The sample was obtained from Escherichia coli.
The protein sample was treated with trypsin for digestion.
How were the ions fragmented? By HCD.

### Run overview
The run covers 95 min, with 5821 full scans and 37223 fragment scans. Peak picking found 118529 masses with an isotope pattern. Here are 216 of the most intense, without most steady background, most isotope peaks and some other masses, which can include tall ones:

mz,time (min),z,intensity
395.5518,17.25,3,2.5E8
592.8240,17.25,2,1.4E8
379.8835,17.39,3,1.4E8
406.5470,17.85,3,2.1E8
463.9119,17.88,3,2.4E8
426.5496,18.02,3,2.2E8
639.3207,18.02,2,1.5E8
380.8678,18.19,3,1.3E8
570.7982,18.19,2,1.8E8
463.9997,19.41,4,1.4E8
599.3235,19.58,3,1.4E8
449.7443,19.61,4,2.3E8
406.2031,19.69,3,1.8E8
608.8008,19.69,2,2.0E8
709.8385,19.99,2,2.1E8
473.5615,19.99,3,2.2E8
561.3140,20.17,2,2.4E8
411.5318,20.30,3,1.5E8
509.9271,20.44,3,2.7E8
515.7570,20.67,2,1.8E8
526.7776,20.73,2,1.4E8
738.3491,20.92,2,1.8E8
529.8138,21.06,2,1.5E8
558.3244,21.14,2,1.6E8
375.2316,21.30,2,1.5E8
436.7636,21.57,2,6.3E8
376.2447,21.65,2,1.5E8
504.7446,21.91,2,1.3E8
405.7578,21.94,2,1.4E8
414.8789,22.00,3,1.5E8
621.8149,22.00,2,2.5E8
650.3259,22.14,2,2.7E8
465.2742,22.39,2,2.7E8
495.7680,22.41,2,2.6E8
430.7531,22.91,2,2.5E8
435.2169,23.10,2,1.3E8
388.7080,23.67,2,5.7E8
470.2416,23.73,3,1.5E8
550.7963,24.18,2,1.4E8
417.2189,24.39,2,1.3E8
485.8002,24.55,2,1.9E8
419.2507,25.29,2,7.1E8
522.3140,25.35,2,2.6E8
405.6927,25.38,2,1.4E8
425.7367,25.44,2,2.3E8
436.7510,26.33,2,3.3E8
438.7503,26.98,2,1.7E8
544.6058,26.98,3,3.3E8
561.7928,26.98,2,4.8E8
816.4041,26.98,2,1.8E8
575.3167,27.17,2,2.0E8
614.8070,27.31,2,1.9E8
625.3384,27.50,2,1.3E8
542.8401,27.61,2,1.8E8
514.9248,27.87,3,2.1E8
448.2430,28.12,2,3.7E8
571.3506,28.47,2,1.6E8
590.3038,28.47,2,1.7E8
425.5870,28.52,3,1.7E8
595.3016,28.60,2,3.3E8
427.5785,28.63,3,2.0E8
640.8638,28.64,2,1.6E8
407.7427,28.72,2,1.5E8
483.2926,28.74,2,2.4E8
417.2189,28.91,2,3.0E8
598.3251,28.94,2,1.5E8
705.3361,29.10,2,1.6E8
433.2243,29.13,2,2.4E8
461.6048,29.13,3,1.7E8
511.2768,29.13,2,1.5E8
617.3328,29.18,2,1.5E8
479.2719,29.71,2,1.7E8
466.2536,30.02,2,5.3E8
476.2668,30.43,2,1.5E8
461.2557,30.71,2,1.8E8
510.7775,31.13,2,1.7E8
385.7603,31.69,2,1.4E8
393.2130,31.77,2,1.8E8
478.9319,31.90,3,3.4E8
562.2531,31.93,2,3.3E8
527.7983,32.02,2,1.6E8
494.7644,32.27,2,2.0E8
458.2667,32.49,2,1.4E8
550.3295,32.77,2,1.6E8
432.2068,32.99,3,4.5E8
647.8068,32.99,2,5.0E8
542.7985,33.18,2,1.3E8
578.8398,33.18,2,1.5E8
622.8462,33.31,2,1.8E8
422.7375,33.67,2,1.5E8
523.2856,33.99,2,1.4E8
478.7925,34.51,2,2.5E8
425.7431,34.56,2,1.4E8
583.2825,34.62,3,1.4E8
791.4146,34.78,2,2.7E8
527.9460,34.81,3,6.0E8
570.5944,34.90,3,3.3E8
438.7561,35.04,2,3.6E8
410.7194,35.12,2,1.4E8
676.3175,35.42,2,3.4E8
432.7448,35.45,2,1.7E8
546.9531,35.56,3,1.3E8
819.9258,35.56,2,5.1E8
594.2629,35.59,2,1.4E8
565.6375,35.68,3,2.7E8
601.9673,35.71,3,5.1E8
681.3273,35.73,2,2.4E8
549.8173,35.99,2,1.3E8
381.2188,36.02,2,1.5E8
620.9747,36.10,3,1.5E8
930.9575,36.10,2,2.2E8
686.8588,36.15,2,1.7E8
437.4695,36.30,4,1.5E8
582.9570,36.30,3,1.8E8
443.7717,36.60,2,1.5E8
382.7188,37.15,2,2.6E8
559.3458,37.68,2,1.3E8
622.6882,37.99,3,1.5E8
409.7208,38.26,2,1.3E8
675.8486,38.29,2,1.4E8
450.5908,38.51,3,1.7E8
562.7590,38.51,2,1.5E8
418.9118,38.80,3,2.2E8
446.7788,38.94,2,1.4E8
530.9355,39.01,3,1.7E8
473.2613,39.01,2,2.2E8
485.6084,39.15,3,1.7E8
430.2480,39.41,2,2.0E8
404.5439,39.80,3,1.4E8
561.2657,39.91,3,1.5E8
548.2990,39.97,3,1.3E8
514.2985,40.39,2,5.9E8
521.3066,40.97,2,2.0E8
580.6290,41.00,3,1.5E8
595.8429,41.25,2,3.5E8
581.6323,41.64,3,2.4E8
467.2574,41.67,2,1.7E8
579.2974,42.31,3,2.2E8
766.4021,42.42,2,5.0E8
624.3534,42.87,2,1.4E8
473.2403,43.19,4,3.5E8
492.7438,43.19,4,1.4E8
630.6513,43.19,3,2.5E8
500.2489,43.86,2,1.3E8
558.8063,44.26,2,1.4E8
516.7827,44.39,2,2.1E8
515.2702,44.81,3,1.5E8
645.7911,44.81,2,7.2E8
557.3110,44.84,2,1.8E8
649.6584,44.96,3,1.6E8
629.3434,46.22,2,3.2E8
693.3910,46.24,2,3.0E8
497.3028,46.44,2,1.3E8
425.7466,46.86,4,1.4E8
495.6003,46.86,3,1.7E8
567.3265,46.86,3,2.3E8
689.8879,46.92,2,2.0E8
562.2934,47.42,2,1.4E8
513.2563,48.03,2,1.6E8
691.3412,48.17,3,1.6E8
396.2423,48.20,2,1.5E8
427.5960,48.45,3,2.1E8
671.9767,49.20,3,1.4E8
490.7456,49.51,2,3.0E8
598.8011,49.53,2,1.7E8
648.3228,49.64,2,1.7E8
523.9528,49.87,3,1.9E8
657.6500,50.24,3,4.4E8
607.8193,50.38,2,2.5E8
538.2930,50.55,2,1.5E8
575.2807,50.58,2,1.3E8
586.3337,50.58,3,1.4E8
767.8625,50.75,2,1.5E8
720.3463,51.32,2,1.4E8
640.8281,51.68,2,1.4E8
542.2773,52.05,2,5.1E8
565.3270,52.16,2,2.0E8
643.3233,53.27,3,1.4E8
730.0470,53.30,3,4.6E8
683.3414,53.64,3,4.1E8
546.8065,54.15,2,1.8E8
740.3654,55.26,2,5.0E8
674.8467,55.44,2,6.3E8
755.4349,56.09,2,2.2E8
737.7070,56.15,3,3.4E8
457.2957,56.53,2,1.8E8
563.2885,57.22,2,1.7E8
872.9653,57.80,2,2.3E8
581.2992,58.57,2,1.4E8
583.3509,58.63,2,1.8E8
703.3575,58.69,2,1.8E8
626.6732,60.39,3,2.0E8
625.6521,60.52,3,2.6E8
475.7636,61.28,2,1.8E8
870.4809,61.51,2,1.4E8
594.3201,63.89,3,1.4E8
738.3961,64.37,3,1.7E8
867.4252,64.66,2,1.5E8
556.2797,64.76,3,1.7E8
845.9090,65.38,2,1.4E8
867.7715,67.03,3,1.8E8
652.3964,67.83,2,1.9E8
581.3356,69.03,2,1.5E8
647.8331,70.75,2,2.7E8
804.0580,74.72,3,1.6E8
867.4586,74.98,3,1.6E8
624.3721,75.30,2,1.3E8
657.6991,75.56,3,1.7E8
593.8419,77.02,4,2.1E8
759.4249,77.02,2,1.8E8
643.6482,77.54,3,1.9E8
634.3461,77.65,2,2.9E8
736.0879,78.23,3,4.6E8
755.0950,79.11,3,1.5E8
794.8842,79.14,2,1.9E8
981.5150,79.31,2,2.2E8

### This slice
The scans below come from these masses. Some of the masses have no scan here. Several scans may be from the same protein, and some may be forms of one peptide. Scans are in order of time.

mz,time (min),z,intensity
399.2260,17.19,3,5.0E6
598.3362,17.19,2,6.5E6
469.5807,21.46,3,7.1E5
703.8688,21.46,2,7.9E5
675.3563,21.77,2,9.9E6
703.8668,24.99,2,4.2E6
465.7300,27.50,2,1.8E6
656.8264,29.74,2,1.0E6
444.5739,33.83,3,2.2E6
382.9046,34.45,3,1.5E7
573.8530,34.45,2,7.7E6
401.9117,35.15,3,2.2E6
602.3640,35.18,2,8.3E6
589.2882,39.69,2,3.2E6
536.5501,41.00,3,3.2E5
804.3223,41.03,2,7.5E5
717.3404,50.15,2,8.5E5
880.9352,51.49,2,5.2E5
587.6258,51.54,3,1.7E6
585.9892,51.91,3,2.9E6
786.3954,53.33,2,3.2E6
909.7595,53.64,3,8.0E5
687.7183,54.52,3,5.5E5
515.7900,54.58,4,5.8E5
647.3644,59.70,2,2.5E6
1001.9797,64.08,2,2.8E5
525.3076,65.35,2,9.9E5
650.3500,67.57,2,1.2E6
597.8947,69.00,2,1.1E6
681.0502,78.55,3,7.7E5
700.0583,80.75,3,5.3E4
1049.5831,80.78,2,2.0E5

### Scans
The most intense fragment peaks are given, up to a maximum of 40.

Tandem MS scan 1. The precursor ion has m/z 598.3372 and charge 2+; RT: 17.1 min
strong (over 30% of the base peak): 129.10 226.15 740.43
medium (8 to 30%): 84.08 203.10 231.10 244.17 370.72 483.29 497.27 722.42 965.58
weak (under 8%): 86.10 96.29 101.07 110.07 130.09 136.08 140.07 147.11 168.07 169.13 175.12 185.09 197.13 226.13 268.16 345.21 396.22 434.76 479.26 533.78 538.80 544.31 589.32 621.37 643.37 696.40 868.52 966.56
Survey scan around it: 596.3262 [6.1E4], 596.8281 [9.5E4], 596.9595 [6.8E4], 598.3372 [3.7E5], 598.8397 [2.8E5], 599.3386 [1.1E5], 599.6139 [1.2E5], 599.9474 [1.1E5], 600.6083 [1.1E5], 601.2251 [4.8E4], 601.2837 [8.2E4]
Putative peptide: TEPKPVAQTPK
Confidence: firm, 99%
From: Cell division protein DamX (damX, Q8X826)
Peak labels: 84.08 [immonium K-NH3], 101.07 [immonium Q], 129.10 [y1-H2O], 130.09 [y1-NH3], 147.11 [y1], 169.13 [int. PV-CO], 197.13 [int. PV], 203.10 [a2], 226.15 [y2-H2O], 231.10 [b2], 244.17 [y2], 268.16 [int. PVA], 345.21 [y3], 370.72 [y7 2+], 396.22 [int. PVAQ], 434.76 [y8 2+], 483.29 [y9 2+], 497.27 [int. PVAQT], 538.80 [y10-H2O 2+], 544.31 [y5], 621.37 [int. PKPVAQ], 722.42 [y7-H2O], 740.43 [y7], 868.52 [y8], 965.58 [y9]

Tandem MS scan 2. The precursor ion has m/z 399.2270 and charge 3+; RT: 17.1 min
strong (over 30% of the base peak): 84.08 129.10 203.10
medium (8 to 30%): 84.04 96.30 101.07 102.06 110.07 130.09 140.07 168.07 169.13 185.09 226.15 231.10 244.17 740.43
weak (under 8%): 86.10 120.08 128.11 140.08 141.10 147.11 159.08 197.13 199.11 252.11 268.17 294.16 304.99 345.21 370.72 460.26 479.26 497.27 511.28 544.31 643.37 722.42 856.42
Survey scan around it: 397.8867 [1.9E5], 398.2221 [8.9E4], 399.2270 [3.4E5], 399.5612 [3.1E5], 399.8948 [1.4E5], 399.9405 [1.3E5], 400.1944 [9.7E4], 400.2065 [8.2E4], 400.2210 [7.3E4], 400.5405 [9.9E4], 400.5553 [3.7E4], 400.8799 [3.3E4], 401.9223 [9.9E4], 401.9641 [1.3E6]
The same neutral mass as scan 1, in a different charge state and at about the same time. Shared peaks include scan 1's b2, y1, y2, y3, y5, y7 and y7 2+.
Putative peptide: TEPKPVAQTPK
Confidence: firm, 99%
From: Cell division protein DamX (damX, Q8X826)
Peak labels: 84.04 [immonium E-H2O], 84.08 [immonium K-NH3], 101.07 [immonium Q], 102.06 [immonium E], 129.10 [y1-H2O], 130.09 [y1-NH3], 147.11 [y1], 203.10 [a2], 226.15 [y2-H2O], 231.10 [b2], 244.17 [y2], 268.17 [int. PVA], 345.21 [y3], 370.72 [y7 2+], 497.27 [int. PVAQT], 544.31 [y5], 643.37 [y6], 722.42 [y7-H2O], 740.43 [y7]

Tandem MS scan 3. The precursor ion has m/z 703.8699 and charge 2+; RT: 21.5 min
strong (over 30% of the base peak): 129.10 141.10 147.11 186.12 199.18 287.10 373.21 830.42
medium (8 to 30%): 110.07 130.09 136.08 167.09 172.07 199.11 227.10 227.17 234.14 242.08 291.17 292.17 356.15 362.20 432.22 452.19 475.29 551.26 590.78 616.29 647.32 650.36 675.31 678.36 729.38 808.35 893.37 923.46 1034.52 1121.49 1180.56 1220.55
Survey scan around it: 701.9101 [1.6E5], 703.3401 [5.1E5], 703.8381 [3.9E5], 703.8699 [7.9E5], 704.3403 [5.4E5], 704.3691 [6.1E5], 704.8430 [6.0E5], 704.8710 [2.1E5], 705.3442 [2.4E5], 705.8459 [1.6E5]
Putative peptide: IIEQH(cam)INEPEK
Confidence: good, 90%
From: Tryptophan synthase alpha chain (trpA, P0A877)
Peak labels: 110.07 [immonium H], 129.10 [y1-H2O], 130.09 [y1-NH3], 147.11 [y1], 199.18 [a2], 227.17 [b2], 356.15 [int. EPE], 373.21 [y3], 452.19 [int. EQH(cam)], 551.26 [int. H(cam)INE], 590.78 [y9 2+], 616.29 [y5], 647.32 [y10 2+], 650.36 [a5], 678.36 [b5], 729.38 [y6], 923.46 [y7], 1034.52 [b8], 1180.56 [y9]

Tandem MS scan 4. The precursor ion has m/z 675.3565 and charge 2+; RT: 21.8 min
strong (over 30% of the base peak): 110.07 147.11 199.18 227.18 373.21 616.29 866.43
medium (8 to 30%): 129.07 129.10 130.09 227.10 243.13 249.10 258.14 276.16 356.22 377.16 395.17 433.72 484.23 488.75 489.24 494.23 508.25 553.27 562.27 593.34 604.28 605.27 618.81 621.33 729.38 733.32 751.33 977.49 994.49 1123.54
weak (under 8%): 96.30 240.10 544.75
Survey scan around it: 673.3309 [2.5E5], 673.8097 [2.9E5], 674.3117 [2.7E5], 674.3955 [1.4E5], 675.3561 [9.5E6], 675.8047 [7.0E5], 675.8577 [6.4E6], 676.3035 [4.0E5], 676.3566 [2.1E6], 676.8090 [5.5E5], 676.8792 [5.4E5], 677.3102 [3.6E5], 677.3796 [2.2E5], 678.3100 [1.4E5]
Compared with scan 3, the neutral mass is about 57.03 Da lighter. Shared peaks include that scan's b2, y1, y3, y5 and y6. Shifted by that mass, divided by the ion's charge: scan 3's b5 to 621.33, y7 to 866.43, y9 to 1123.54, y9 2+ to 562.27, y10 2+ to 618.81.
Putative peptide: IIEQHINEPEK
Confidence: firm, 99%
From: Tryptophan synthase alpha chain (trpA, P0A877)
Peak labels: 110.07 [immonium H], 129.10 [y1-H2O], 130.09 [y1-NH3], 147.11 [y1], 199.18 [a2], 227.10 [int. EP], 227.18 [b2], 243.13 [int. IE], 258.14 [y2-H2O], 276.16 [y2], 356.22 [b3], 373.21 [y3], 377.16 [int. EQH-H2O], 395.17 [int. EQH], 433.72 [y7 2+], 488.75 [y8-H2O 2+], 489.24 [y8-NH3 2+], 494.23 [int. HINE], 508.25 [int. IEQH], 553.27 [y9-H2O 2+], 562.27 [y9 2+], 593.34 [a5], 616.29 [y5], 618.81 [y10 2+], 621.33 [b5], 729.38 [y6], 866.43 [y7], 994.49 [y8], 1123.54 [y9]

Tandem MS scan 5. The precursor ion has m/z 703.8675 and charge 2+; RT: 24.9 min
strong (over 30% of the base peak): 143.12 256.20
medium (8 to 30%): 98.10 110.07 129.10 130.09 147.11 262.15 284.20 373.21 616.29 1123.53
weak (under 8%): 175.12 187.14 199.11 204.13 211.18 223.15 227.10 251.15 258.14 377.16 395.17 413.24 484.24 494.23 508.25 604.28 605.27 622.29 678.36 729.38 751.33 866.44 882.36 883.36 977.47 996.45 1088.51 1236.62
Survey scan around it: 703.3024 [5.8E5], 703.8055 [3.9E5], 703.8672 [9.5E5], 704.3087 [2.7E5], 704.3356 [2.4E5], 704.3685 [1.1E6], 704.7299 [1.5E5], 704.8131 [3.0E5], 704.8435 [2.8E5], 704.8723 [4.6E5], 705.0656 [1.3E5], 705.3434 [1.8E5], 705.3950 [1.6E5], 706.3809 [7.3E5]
Same precursor as scan 3, but 3 min later. A modification may sit on another residue here, which would move the fragments between the two sites. Shared peaks include that scan's b5, y1, y3, y5 and y6.
Putative peptide: (cam)-IIEQHINEPEK
Confidence: good, 90%
From: Tryptophan synthase alpha chain (trpA, P0A877)
Peak labels: 110.07 [immonium H], 129.10 [y1-H2O], 130.09 [y1-NH3], 143.12 [a1], 147.11 [y1], 199.11 [int. EP-CO], 223.15 [int. HI-CO], 227.10 [int. EP], 251.15 [int. HI], 256.20 [a2], 258.14 [y2-H2O], 284.20 [b2], 373.21 [y3], 377.16 [int. EQH-H2O], 395.17 [int. EQH], 413.24 [b3], 484.24 [y4-H2O], 494.23 [int. HINE], 508.25 [int. IEQH], 616.29 [y5], 678.36 [b5], 729.38 [y6], 866.44 [y7], 977.47 [y8-NH3], 1123.53 [y9], 1236.62 [y10]

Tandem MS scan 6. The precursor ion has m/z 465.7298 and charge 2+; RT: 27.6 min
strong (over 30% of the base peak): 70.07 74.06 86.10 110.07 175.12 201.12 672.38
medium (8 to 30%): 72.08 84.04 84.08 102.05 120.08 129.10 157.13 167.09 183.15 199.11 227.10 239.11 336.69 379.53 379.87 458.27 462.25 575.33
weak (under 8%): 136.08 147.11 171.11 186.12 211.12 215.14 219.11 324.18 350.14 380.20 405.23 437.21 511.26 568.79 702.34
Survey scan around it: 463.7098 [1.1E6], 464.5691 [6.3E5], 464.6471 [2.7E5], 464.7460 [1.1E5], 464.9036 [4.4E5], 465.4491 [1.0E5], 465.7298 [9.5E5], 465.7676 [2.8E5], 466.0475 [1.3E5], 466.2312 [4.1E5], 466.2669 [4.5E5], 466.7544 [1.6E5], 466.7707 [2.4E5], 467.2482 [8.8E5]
Putative peptide: DLEDSPVR
Confidence: good, 90%
From: Putative N-acetylmannosamine-6-phosphate 2-epimerase (nanE, Q8X9G9)
Peak labels: 70.07 [immonium P], 72.08 [immonium V], 84.04 [immonium E-H2O], 86.10 [immonium L/I], 102.05 [immonium E], 175.12 [y1], 201.12 [a2], 458.27 [y4], 702.34 [y6]

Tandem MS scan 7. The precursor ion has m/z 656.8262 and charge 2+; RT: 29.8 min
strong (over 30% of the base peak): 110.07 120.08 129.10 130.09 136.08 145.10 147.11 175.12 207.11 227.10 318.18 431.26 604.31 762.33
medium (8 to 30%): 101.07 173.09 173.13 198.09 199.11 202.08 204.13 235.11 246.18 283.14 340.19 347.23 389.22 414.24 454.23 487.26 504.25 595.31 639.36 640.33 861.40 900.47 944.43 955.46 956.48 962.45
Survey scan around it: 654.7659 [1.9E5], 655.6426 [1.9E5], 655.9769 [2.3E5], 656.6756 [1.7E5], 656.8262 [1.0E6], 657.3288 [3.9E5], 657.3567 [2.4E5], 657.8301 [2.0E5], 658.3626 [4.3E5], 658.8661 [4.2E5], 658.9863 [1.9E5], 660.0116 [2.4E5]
Putative peptide: not identified

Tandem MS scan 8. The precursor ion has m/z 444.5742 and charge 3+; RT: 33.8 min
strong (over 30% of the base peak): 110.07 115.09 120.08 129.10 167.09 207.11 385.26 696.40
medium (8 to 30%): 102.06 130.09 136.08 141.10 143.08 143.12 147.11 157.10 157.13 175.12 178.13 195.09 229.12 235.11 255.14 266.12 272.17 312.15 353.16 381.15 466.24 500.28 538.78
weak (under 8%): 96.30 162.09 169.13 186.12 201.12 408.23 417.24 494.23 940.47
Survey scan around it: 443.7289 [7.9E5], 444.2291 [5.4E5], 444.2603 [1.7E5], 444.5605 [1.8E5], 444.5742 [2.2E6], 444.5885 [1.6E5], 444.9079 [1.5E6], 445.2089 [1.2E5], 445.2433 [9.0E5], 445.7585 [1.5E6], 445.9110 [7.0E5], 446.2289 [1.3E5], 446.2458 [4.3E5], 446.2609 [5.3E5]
Putative peptide: AALDAGHPVDLPR
Confidence: firm, 99%
From: L-threonine dehydratase biosynthetic IlvA (ilvA, P04968)
Peak labels: 110.07 [immonium H], 115.09 [a2], 143.08 [b2], 167.09 [int. GH-CO], 175.12 [y1], 195.09 [int. GH], 201.12 [int. LD-CO], 229.12 [int. LD], 255.14 [y2-NH3], 266.12 [int. AGH], 272.17 [y2], 312.15 [int. PVD], 381.15 [int. DAGH], 385.26 [y3], 408.23 [y7-H2O 2+], 417.24 [y7 2+], 500.28 [y4], 538.78 [y10 2+], 696.40 [y6]

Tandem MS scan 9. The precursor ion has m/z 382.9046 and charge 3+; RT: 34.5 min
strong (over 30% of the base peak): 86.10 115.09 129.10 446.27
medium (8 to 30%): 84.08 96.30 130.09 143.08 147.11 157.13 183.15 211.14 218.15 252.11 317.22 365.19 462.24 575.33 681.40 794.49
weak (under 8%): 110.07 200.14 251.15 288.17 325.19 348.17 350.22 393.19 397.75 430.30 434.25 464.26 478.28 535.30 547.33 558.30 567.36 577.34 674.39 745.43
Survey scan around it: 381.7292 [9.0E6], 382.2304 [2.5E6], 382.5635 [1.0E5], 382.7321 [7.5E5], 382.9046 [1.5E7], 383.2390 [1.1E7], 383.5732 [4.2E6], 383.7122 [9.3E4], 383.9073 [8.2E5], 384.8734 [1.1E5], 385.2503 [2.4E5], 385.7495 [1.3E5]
Putative peptide: AALPLNHLVAK
Confidence: firm, 99%
From: Tryptophan synthase alpha chain (trpA, P0A877)
Peak labels: 84.08 [immonium K-NH3], 86.10 [immonium L/I], 110.07 [immonium H], 115.09 [a2], 129.10 [y1-H2O], 130.09 [y1-NH3], 143.08 [b2], 147.11 [y1], 183.15 [int. LP-CO], 200.14 [y2-H2O], 211.14 [int. LP], 218.15 [y2], 251.15 [int. HL], 252.11 [int. NH], 317.22 [y3], 325.19 [int. PLN], 350.22 [int. HLV], 365.19 [int. LNH], 397.75 [y7 2+], 430.30 [y4], 446.27 [y8 2+], 462.24 [int. PLNH], 464.26 [int. NHLV], 478.28 [int. LNHL], 567.36 [y5], 575.33 [int. PLNHL], 674.39 [int. PLNHLV], 681.40 [y6], 794.49 [y7]

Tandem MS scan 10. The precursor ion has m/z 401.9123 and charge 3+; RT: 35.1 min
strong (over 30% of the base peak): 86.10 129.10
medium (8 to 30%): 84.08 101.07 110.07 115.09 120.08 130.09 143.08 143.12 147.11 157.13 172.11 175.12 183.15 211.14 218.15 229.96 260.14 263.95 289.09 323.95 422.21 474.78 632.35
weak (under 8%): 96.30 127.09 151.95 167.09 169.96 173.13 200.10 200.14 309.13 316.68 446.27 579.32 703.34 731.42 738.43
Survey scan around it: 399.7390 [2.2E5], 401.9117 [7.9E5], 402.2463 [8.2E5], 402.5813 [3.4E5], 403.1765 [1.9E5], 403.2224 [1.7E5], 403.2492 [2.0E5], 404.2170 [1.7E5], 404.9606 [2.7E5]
Compared with scan 9, the neutral mass is about 57.02 Da heavier. The peaks in common include that scan's b2, y1 and y2. Moved by the same mass, divided by the ion's charge: scan 9's y6 to 738.43, y8 2+ to 474.78.
Putative peptide: AALPLNH(cam)LVAK
Confidence: fair, 70%
From: Tryptophan synthase alpha chain (trpA, P0A877), if the peptide is right
Peak labels: 84.08 [immonium K-NH3], 86.10 [immonium L/I], 110.07 [immonium H], 115.09 [a2], 129.10 [y1-H2O], 130.09 [y1-NH3], 143.08 [b2], 147.11 [y1], 200.14 [y2-H2O], 218.15 [y2], 422.21 [int. LNH(cam)], 474.78 [y8 2+], 632.35 [int. PLNH(cam)L], 731.42 [int. PLNH(cam)LV], 738.43 [y6]

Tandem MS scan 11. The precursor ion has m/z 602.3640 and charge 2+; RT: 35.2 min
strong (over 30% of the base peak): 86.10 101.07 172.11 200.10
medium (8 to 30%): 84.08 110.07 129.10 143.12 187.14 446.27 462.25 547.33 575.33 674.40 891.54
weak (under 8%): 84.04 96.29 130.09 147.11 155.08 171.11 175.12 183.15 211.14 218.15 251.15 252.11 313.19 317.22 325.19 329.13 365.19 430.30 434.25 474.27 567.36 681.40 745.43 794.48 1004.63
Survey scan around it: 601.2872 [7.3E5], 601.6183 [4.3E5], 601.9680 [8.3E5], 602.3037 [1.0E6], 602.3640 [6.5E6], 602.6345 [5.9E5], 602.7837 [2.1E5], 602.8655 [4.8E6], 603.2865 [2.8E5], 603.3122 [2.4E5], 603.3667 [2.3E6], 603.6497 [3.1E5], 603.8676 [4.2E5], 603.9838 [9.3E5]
Relative to scan 9, the neutral mass is about 57.02 Da heavier. The peaks in common include scan 9's y1, y2, y3, y5, y6, y7 and y8 2+. Moved by the same mass: scan 9's b2 to 200.10.
Putative peptide: (cam)-AALPLNHLVAK
Confidence: fair, 65%
From: Tryptophan synthase alpha chain (trpA, P0A877), if the peptide is right
Peak labels: 84.08 [immonium K-NH3], 86.10 [immonium L/I], 101.07 [a1], 110.07 [immonium H], 129.10 [y1-H2O], 130.09 [y1-NH3], 143.12 [int. VA-CO], 147.11 [y1], 171.11 [int. VA], 172.11 [a2], 183.15 [int. LP-CO], 200.10 [b2], 211.14 [int. LP], 218.15 [y2], 251.15 [int. HL], 252.11 [int. NH], 313.19 [b3], 317.22 [y3], 325.19 [int. PLN], 365.19 [int. LNH], 446.27 [y8 2+], 462.25 [int. PLNH], 567.36 [y5], 575.33 [int. PLNHL], 674.40 [int. PLNHLV], 681.40 [y6], 794.48 [y7], 891.54 [y8], 1004.63 [y9]

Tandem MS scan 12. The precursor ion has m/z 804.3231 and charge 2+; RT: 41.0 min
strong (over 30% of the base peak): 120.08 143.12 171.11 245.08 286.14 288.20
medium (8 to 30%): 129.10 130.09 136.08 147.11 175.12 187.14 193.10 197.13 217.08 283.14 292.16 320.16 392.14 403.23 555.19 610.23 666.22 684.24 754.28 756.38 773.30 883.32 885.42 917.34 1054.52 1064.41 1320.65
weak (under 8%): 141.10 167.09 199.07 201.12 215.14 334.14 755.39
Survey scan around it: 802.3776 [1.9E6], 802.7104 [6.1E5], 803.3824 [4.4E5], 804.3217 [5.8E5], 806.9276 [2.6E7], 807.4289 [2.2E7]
Putative peptide: GIDEFYAQC(gsh)EK
Confidence: good, 85%
From: Tryptophan synthase alpha chain (trpA, P0A877)
Peak labels: 120.08 [immonium F], 129.10 [y1-H2O], 130.09 [y1-NH3], 136.08 [immonium Y], 143.12 [a2], 147.11 [y1], 171.11 [b2], 286.14 [b3], 392.14 [int. DEF], 666.22 [y3-H2O], 684.24 [y3], 883.32 [y5]

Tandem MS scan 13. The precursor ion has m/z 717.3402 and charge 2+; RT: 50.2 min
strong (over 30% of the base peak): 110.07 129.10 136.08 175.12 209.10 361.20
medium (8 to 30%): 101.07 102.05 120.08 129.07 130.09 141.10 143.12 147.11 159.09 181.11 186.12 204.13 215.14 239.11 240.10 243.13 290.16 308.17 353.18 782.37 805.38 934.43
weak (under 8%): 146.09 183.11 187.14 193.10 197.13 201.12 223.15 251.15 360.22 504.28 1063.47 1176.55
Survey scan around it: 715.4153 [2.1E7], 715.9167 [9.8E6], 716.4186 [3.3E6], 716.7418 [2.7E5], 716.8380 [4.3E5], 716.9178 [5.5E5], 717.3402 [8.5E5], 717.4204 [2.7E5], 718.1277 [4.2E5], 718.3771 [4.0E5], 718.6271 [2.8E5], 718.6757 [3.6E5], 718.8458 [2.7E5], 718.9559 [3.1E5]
Putative peptide: QQLEELESDWR selected as M+1
Confidence: firm, 99%
From: Regulatory ATPase RavA (ravA, Q8XAX4)
Peak labels: 101.07 [a1], 102.05 [immonium E], 159.09 [immonium W], 175.12 [y1], 239.11 [b2-H2O], 240.10 [b2-NH3], 353.18 [b3-NH3], 361.20 [y2], 805.38 [y6], 934.43 [y7], 1063.47 [y8], 1176.55 [y9]

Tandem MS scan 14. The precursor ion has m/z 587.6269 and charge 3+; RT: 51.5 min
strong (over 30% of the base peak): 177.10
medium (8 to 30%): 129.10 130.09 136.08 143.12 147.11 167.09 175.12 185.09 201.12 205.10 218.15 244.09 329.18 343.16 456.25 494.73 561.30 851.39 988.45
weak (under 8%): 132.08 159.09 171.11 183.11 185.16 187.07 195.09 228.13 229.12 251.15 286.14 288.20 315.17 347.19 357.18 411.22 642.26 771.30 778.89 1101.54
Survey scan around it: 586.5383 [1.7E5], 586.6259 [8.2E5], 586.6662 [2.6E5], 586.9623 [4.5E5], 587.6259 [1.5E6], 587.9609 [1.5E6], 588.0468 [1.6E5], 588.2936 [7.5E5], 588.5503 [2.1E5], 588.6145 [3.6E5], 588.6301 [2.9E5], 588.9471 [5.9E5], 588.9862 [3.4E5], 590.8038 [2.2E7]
Putative peptide: GFGGEVLLHGANFDEAK
Confidence: good, 90%
From: L-threonine dehydratase biosynthetic IlvA (ilvA, P04968)
Peak labels: 129.10 [y1-H2O], 130.09 [y1-NH3], 147.11 [y1], 167.09 [int. HG-CO], 177.10 [a2], 187.07 [int. GE], 195.09 [int. HG], 201.12 [y2-NH3], 205.10 [b2], 218.15 [y2], 229.12 [int. EV], 244.09 [int. GGE], 251.15 [int. LH], 286.14 [int. GEV], 329.18 [y3-H2O], 343.16 [int. GGEV], 347.19 [y3], 494.73 [y9 2+], 778.89 [y15 2+], 851.39 [y8], 988.45 [y9], 1101.54 [y10]

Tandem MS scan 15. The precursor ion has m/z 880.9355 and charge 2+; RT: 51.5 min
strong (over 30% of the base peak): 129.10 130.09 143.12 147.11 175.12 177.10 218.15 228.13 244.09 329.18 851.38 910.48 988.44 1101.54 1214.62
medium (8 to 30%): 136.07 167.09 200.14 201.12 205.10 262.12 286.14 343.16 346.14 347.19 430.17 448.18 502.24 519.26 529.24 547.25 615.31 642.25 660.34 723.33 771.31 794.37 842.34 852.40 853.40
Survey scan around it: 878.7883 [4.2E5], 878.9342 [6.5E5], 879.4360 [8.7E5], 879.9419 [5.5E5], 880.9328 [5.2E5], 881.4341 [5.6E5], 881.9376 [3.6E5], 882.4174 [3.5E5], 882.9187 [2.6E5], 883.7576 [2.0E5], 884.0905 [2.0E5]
The same neutral mass as scan 14, at another charge and at about the same time. Shared peaks include that scan's b2, y1, y2, y3, y8, y9 and y10.
Putative peptide: GFGGEVLLHGANFDEAK
Confidence: firm, 99%
From: L-threonine dehydratase biosynthetic IlvA (ilvA, P04968)
Peak labels: 129.10 [y1-H2O], 130.09 [y1-NH3], 147.11 [y1], 177.10 [a2], 200.14 [y2-H2O], 201.12 [y2-NH3], 205.10 [b2], 218.15 [y2], 244.09 [int. GGE], 262.12 [b3], 286.14 [int. GEV], 329.18 [y3-H2O], 343.16 [int. GGEV], 347.19 [y3], 430.17 [b5-H2O], 448.18 [b5], 519.26 [a6], 529.24 [b6-H2O], 547.25 [b6], 660.34 [b7], 723.33 [y6], 794.37 [y7], 851.38 [y8], 910.48 [b9], 988.44 [y9], 1101.54 [y10], 1214.62 [y11]

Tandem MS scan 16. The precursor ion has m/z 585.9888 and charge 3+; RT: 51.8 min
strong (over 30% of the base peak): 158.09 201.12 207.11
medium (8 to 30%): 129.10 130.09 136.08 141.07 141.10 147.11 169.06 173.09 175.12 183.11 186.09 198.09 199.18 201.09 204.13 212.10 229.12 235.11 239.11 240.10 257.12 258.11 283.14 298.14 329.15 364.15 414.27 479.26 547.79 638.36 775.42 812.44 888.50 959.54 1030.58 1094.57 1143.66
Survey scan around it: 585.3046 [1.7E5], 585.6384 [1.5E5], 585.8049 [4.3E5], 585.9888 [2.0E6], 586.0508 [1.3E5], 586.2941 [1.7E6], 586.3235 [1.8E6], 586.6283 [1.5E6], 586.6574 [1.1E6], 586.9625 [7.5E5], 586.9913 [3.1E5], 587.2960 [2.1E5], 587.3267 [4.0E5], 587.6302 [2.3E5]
Putative peptide: NAAEQVLAALHSHPLGK
Confidence: firm, 99%
From: Carbamoyl dehydratase HypE (hypE, P24193)
Peak labels: 129.10 [y1-H2O], 130.09 [y1-NH3], 147.11 [y1], 158.09 [a2], 169.06 [b2-NH3], 173.09 [int. AE-CO], 186.09 [b2], 201.09 [int. AE], 204.13 [y2], 239.11 [b3-H2O], 240.10 [b3-NH3], 257.12 [b3], 258.11 [int. EQ], 329.15 [int. AEQ], 414.27 [y4], 638.36 [y6], 775.42 [y7], 888.50 [y8], 959.54 [y9], 1030.58 [y10], 1143.66 [y11]

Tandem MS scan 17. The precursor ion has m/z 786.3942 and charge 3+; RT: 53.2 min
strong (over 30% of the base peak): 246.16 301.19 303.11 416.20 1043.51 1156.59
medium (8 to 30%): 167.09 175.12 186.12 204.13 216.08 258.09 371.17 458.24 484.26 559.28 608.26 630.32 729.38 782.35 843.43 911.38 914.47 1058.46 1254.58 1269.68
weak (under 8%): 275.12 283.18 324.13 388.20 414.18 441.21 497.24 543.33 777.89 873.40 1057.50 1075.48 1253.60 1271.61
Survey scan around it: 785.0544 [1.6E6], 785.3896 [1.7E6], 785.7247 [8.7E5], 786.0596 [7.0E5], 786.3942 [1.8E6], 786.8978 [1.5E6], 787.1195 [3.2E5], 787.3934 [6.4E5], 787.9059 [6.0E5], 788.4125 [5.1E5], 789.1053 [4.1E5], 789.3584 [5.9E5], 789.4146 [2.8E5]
Putative peptide: unassigned

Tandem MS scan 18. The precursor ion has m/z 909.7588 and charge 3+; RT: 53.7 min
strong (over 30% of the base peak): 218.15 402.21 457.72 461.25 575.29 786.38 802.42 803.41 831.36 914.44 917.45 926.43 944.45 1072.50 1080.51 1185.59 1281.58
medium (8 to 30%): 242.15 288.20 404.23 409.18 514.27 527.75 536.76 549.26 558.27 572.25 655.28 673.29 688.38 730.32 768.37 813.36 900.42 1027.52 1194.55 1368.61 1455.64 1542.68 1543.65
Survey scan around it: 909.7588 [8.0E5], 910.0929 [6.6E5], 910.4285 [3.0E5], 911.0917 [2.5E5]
Putative peptide: SAPSSHYTLQLSSSSNYDNLNGWAK
Confidence: firm, 99%
From: Cell division protein DamX (damX, Q8X826)
Peak labels: 218.15 [y2], 242.15 [int. LQ], 404.23 [y3], 409.18 [int. PSSH], 461.25 [y4], 527.75 [b10-H2O 2+], 536.76 [b10 2+], 572.25 [int. PSSHY], 575.29 [y5], 673.29 [int. PSSHYT], 688.38 [y6], 730.32 [b7], 802.42 [y7], 813.36 [b8-H2O], 831.36 [b8], 900.42 [y8-NH3], 917.45 [y8], 926.43 [b9-H2O], 944.45 [b9], 1072.50 [b10], 1080.51 [y9], 1185.59 [b11], 1194.55 [y10], 1281.58 [y11], 1368.61 [y12], 1455.64 [y13], 1542.68 [y14]

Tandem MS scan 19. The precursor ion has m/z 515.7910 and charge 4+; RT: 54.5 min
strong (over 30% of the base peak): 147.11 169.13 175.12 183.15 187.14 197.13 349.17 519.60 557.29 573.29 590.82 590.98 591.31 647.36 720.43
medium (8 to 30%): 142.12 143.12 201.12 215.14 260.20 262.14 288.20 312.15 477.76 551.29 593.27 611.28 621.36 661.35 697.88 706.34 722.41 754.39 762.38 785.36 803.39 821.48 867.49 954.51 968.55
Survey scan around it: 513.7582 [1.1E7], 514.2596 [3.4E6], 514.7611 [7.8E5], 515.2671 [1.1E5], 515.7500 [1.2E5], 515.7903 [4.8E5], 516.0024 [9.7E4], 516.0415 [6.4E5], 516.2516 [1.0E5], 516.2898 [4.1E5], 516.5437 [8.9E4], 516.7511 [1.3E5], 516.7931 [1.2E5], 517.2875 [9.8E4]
Putative peptide: IEHGSSLPISDLSTHIILK
Confidence: tentative, 60%
From: AsmA family protein YhjG (yhjG, P37645), if the peptide is right
Peak labels: 147.11 [y1], 187.14 [y3 2+], 215.14 [a2], 260.20 [y2], 593.27 [b6-H2O], 611.28 [b6], 706.34 [b7-H2O], 803.39 [b8-H2O]

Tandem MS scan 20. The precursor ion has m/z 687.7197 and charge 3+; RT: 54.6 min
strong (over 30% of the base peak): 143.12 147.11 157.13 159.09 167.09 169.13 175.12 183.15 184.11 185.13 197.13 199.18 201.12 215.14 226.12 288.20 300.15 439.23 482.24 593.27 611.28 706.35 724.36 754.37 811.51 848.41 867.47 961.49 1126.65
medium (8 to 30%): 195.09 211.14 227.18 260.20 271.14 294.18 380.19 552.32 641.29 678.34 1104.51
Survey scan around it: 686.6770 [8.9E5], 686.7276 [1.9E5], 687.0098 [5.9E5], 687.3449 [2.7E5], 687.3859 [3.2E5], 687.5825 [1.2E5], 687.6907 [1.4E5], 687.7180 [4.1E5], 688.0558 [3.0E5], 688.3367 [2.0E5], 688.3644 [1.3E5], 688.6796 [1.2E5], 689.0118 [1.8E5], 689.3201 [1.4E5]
Putative peptide: IEHGSSLPISDLSTHIILK selected as M+1
Confidence: good, 90%
From: AsmA family protein YhjG (yhjG, P37645)
Peak labels: 147.11 [y1], 215.14 [a2], 260.20 [y2], 380.19 [b3], 439.23 [int. LSTH], 593.27 [b6-H2O], 611.28 [b6], 706.35 [b7-H2O], 724.36 [b7], 811.51 [y7], 1126.65 [y10]

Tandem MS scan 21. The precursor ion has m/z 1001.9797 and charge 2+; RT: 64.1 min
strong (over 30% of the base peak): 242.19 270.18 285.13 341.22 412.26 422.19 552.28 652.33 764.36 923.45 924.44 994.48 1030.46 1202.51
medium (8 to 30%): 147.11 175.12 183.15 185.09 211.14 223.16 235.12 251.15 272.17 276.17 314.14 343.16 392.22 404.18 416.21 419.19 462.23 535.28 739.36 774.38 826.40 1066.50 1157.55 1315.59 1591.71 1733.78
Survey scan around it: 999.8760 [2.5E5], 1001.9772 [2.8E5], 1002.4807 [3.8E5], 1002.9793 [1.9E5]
Putative peptide: (cam)-VLAAFELGDHEPDFETR
Confidence: fair, 70%
From: L-threonine dehydratase biosynthetic IlvA (ilvA, P04968), if the peptide is right
Peak labels: 175.12 [y1], 242.19 [a2], 270.18 [b2], 276.17 [y2], 341.22 [b3], 412.26 [b4], 419.19 [int. AAFE], 552.28 [y4], 764.36 [y6], 1030.46 [y8], 1202.51 [y10], 1315.59 [y11], 1591.71 [y13], 1733.78 [y15]

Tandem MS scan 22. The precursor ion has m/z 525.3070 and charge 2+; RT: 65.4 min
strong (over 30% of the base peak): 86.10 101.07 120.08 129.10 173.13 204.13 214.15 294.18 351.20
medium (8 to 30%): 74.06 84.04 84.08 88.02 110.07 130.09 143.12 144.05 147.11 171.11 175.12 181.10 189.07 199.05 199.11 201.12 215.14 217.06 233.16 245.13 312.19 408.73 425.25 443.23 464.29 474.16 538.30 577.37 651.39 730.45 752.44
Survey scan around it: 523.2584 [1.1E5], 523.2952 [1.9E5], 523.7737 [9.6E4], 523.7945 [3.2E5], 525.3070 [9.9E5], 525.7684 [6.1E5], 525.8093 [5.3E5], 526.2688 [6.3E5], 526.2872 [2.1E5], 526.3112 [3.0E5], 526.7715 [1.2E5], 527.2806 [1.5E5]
Putative peptide: SIPTIMIFK
Confidence: firm, 99%
From: Thioredoxin 2 (trxC, P0AGG6)
Peak labels: 74.06 [immonium T], 84.08 [immonium K-NH3], 86.10 [immonium L/I], 120.08 [immonium F], 129.10 [y1-H2O], 130.09 [y1-NH3], 147.11 [y1], 171.11 [int. PT-CO], 173.13 [a2], 181.10 [int. PT-H2O], 199.11 [int. PT], 201.12 [b2], 215.14 [int. TI], 245.13 [int. IM], 294.18 [y2], 312.19 [int. IPT], 425.25 [y7 2+], 443.23 [int. PTIM], 538.30 [y4], 651.39 [y5], 752.44 [y6]

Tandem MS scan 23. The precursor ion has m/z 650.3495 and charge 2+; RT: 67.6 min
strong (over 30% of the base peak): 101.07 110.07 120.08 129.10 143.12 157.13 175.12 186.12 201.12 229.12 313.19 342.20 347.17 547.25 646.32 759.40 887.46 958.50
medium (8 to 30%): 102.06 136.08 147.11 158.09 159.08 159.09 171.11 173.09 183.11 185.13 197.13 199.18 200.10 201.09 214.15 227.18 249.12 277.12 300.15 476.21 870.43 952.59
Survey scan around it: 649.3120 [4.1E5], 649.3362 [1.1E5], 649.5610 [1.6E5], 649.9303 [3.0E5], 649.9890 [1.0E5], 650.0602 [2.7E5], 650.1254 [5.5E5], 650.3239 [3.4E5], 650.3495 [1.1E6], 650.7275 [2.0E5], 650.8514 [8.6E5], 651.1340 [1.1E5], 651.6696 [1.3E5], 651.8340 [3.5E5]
Putative peptide: LDLAQLVAEGDR
Confidence: firm, 99%
From: Carbamoyl dehydratase HypE (hypE, P24193)
Peak labels: 101.07 [immonium Q], 102.06 [immonium E], 143.12 [int. VA-CO], 157.13 [int. LA-CO], 158.09 [y1-NH3], 171.11 [int. VA], 173.09 [int. AE-CO], 175.12 [y1], 185.13 [int. LA], 200.10 [int. AQ], 201.09 [int. AE], 201.12 [a2], 229.12 [b2], 300.15 [int. DLA], 313.19 [int. LAQ], 342.20 [b3], 347.17 [y3], 476.21 [y4], 547.25 [y5], 646.32 [y6], 759.40 [y7], 870.43 [y8-NH3], 887.46 [y8], 958.50 [y9]

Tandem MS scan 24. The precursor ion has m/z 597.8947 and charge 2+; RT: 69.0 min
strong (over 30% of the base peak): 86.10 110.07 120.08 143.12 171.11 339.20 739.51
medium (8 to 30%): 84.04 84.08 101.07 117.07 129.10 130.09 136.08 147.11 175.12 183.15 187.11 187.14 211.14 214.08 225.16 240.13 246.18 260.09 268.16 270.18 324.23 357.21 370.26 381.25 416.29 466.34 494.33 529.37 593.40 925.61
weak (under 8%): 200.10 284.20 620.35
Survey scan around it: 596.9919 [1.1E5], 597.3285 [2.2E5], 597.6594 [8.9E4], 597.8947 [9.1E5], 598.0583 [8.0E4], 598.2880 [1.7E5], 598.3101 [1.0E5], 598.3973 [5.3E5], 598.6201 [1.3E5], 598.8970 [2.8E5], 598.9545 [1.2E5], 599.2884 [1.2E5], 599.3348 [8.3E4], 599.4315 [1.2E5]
Putative peptide: AVVSVPIIGIVK
Confidence: firm, 99%
From: Putative N-acetylmannosamine-6-phosphate 2-epimerase (nanE, Q8X9G9)
Peak labels: 84.08 [immonium K-NH3], 86.10 [immonium L/I], 129.10 [y1-H2O], 130.09 [y1-NH3], 143.12 [a2], 147.11 [y1], 171.11 [b2], 183.15 [int. PI-CO], 187.11 [int. VS], 211.14 [int. PI], 246.18 [y2], 270.18 [b3], 284.20 [int. IIG], 324.23 [int. PII], 339.20 [b4-H2O], 357.21 [b4], 370.26 [y7 2+], 381.25 [int. PIIG], 416.29 [y4], 494.33 [int. PIIGI], 529.37 [y5], 593.40 [int. PIIGIV], 739.51 [y7], 925.61 [y9]

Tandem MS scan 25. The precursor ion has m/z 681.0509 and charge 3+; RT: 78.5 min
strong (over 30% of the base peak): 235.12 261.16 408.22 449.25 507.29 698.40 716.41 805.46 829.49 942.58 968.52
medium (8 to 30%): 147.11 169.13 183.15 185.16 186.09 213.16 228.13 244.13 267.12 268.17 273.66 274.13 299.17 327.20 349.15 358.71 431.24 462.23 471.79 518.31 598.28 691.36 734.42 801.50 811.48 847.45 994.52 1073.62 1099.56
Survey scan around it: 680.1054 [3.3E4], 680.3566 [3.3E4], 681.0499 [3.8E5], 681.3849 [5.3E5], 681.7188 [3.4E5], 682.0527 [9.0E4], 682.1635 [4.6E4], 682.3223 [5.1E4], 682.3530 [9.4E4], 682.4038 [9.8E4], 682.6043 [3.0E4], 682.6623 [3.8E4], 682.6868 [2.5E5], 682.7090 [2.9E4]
Putative peptide: HPTIPIGLLMYANLVFNK
Confidence: firm, 99%
From: Tryptophan synthase alpha chain (trpA, P0A877)
Peak labels: 147.11 [y1], 185.16 [int. LV-CO], 186.09 [int. AN], 213.16 [int. LV], 228.13 [int. NL], 235.12 [b2], 244.13 [y2-NH3], 261.16 [y2], 268.17 [int. PIG], 273.66 [b5 2+], 299.17 [int. ANL], 327.20 [int. NLV], 349.15 [int. YAN], 358.71 [b7 2+], 408.22 [y3], 431.24 [b4-H2O], 449.25 [b4], 462.23 [int. YANL], 471.79 [b9 2+], 507.29 [y4], 698.40 [b7-H2O], 716.41 [b7], 734.42 [y6], 801.50 [a8], 805.46 [y7], 811.48 [b8-H2O], 829.49 [b8], 942.58 [b9], 968.52 [y8], 1073.62 [b10], 1099.56 [y9]

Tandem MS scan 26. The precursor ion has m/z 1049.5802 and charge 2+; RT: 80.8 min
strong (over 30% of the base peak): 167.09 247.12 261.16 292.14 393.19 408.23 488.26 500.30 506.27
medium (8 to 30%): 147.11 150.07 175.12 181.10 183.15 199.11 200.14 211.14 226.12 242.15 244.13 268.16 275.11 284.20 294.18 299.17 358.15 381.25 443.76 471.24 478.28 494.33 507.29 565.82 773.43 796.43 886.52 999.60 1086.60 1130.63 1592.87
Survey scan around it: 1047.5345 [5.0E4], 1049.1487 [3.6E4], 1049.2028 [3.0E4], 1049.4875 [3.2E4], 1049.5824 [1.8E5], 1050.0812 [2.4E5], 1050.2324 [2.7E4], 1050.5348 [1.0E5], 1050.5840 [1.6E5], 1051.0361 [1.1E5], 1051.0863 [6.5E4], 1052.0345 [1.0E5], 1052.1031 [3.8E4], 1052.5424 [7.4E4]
Against scan 25, the neutral mass is about 57.01 Da heavier. Recurring here: scan 25's y1, y2, y3 and y4. Shifted by that mass: scan 25's b2 to 292.14, b4 to 506.27, b7 to 773.43, b8 to 886.52, b9 to 999.60.
Putative peptide: H(cam)PTIPIGLLMYANLVFNK
Confidence: fair, 65%
From: Tryptophan synthase alpha chain (trpA, P0A877), if the peptide is right
Peak labels: 147.11 [y1], 167.09 [a1], 181.10 [int. PT-H2O], 183.15 [int. IP-CO], 199.11 [int. PT], 211.14 [int. IP], 244.13 [y2-NH3], 261.16 [y2], 268.16 [int. PIG], 284.20 [int. IGL], 292.14 [b2], 299.17 [int. ANL], 381.25 [int. IPIG], 393.19 [b3], 408.23 [y3], 478.28 [a4], 488.26 [b4-H2O], 494.33 [int. PIGLL], 500.30 [b9 2+], 506.27 [b4], 507.29 [y4], 565.82 [b10 2+], 773.43 [b7], 796.43 [b14 2+], 886.52 [b8], 999.60 [b9], 1130.63 [b10], 1592.87 [y14]

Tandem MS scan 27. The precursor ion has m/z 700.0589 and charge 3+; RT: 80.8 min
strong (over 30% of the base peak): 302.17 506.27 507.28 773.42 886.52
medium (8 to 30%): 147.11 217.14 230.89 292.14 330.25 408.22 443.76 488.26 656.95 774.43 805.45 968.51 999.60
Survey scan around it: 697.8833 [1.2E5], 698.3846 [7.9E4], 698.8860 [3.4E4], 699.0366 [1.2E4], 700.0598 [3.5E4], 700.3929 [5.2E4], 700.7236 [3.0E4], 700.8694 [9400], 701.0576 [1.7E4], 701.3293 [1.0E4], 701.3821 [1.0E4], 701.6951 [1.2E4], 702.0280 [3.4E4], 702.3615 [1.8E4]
Putative peptide: (cam)-HPTIPIGLLMYANLVFNK
Confidence: speculative, 35%
Competing matches: H(cam)PTIPIGLLMYANLVFNK (speculative, 35%)
The fragments leave the site open.
From: Tryptophan synthase alpha chain (trpA, P0A877), if the peptide is right
Peak labels for the first candidate: 147.11 [y1], 292.14 [b2], 302.17 [b5 2+], 408.22 [y3], 443.76 [b8 2+], 488.26 [b4-H2O], 506.27 [b4], 507.28 [y4], 773.42 [b7], 805.45 [y7], 886.52 [b8], 968.51 [y8], 999.60 [b9]

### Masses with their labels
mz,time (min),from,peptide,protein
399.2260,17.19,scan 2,TEPKPVAQTPK,damX
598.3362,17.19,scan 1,TEPKPVAQTPK,damX
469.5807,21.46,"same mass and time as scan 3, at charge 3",IIEQH(cam)INEPEK,trpA
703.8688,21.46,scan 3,IIEQH(cam)INEPEK,trpA
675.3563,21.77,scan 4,IIEQHINEPEK,trpA
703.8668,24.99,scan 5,(cam)-IIEQHINEPEK,trpA
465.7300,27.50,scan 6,DLEDSPVR,nanE
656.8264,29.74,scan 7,no label,-
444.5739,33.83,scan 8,AALDAGHPVDLPR,ilvA
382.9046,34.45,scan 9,AALPLNHLVAK,trpA
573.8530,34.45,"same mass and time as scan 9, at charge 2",AALPLNHLVAK,trpA
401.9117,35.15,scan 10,AALPLNH(cam)LVAK (uncertain),"trpA, if the peptide is right"
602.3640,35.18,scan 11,(cam)-AALPLNHLVAK (uncertain),"trpA, if the peptide is right"
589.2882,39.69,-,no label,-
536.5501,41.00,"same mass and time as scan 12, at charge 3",GIDEFYAQC(gsh)EK,trpA
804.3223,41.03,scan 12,GIDEFYAQC(gsh)EK,trpA
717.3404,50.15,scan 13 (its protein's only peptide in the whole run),QQLEELESDWR selected as M+1,ravA (rests on one peptide)
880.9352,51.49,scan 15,GFGGEVLLHGANFDEAK,ilvA
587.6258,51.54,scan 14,GFGGEVLLHGANFDEAK,ilvA
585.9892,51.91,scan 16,NAAEQVLAALHSHPLGK,hypE
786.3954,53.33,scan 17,no label,-
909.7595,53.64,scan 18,SAPSSHYTLQLSSSSNYDNLNGWAK,damX
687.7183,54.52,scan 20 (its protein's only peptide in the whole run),IEHGSSLPISDLSTHIILK selected as M+1,yhjG (rests on one peptide)
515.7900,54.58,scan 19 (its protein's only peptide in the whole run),IEHGSSLPISDLSTHIILK (uncertain),"yhjG, if the peptide is right (rests on one peptide)"
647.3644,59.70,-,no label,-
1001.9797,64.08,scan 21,(cam)-VLAAFELGDHEPDFETR (uncertain),"ilvA, if the peptide is right"
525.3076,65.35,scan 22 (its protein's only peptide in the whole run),SIPTIMIFK,trxC (rests on one peptide)
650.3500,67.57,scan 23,LDLAQLVAEGDR,hypE
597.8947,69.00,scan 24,AVVSVPIIGIVK,nanE
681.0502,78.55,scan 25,HPTIPIGLLMYANLVFNK,trpA
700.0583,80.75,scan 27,(cam)-HPTIPIGLLMYANLVFNK (only a guess),"trpA, if the peptide is right"
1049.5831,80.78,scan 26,H(cam)PTIPIGLLMYANLVFNK (uncertain),"trpA, if the peptide is right"

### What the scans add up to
- Scans 1, 2 and 18: 2 peptides of Cell division protein DamX (damX, Q8X826). These scans cover residues 274-284 and 342-366 of its 428 residues.
- Scans 3, 4, 5, 9, 12 and 25: 4 peptides of Tryptophan synthase alpha chain (trpA, P0A877). These scans cover residues 92-120, 189-199 and 240-250 of its 268 residues. Scans 10, 11, 26 and 27 may belong here too.
- Scans 6 and 24: 2 peptides of Putative N-acetylmannosamine-6-phosphate 2-epimerase (nanE, Q8X9G9). These scans cover residues 63-74 and 76-83 of its 229 residues.
- Scans 8, 14 and 15: 2 peptides of L-threonine dehydratase biosynthetic IlvA (ilvA, P04968). These scans cover residues 123-139 and 222-234 of its 514 residues. Scan 21 may belong here too.
- Scans 16 and 23: 2 peptides of Carbamoyl dehydratase HypE (hypE, P24193). These scans cover residues 41-52 and 282-298 of its 336 residues.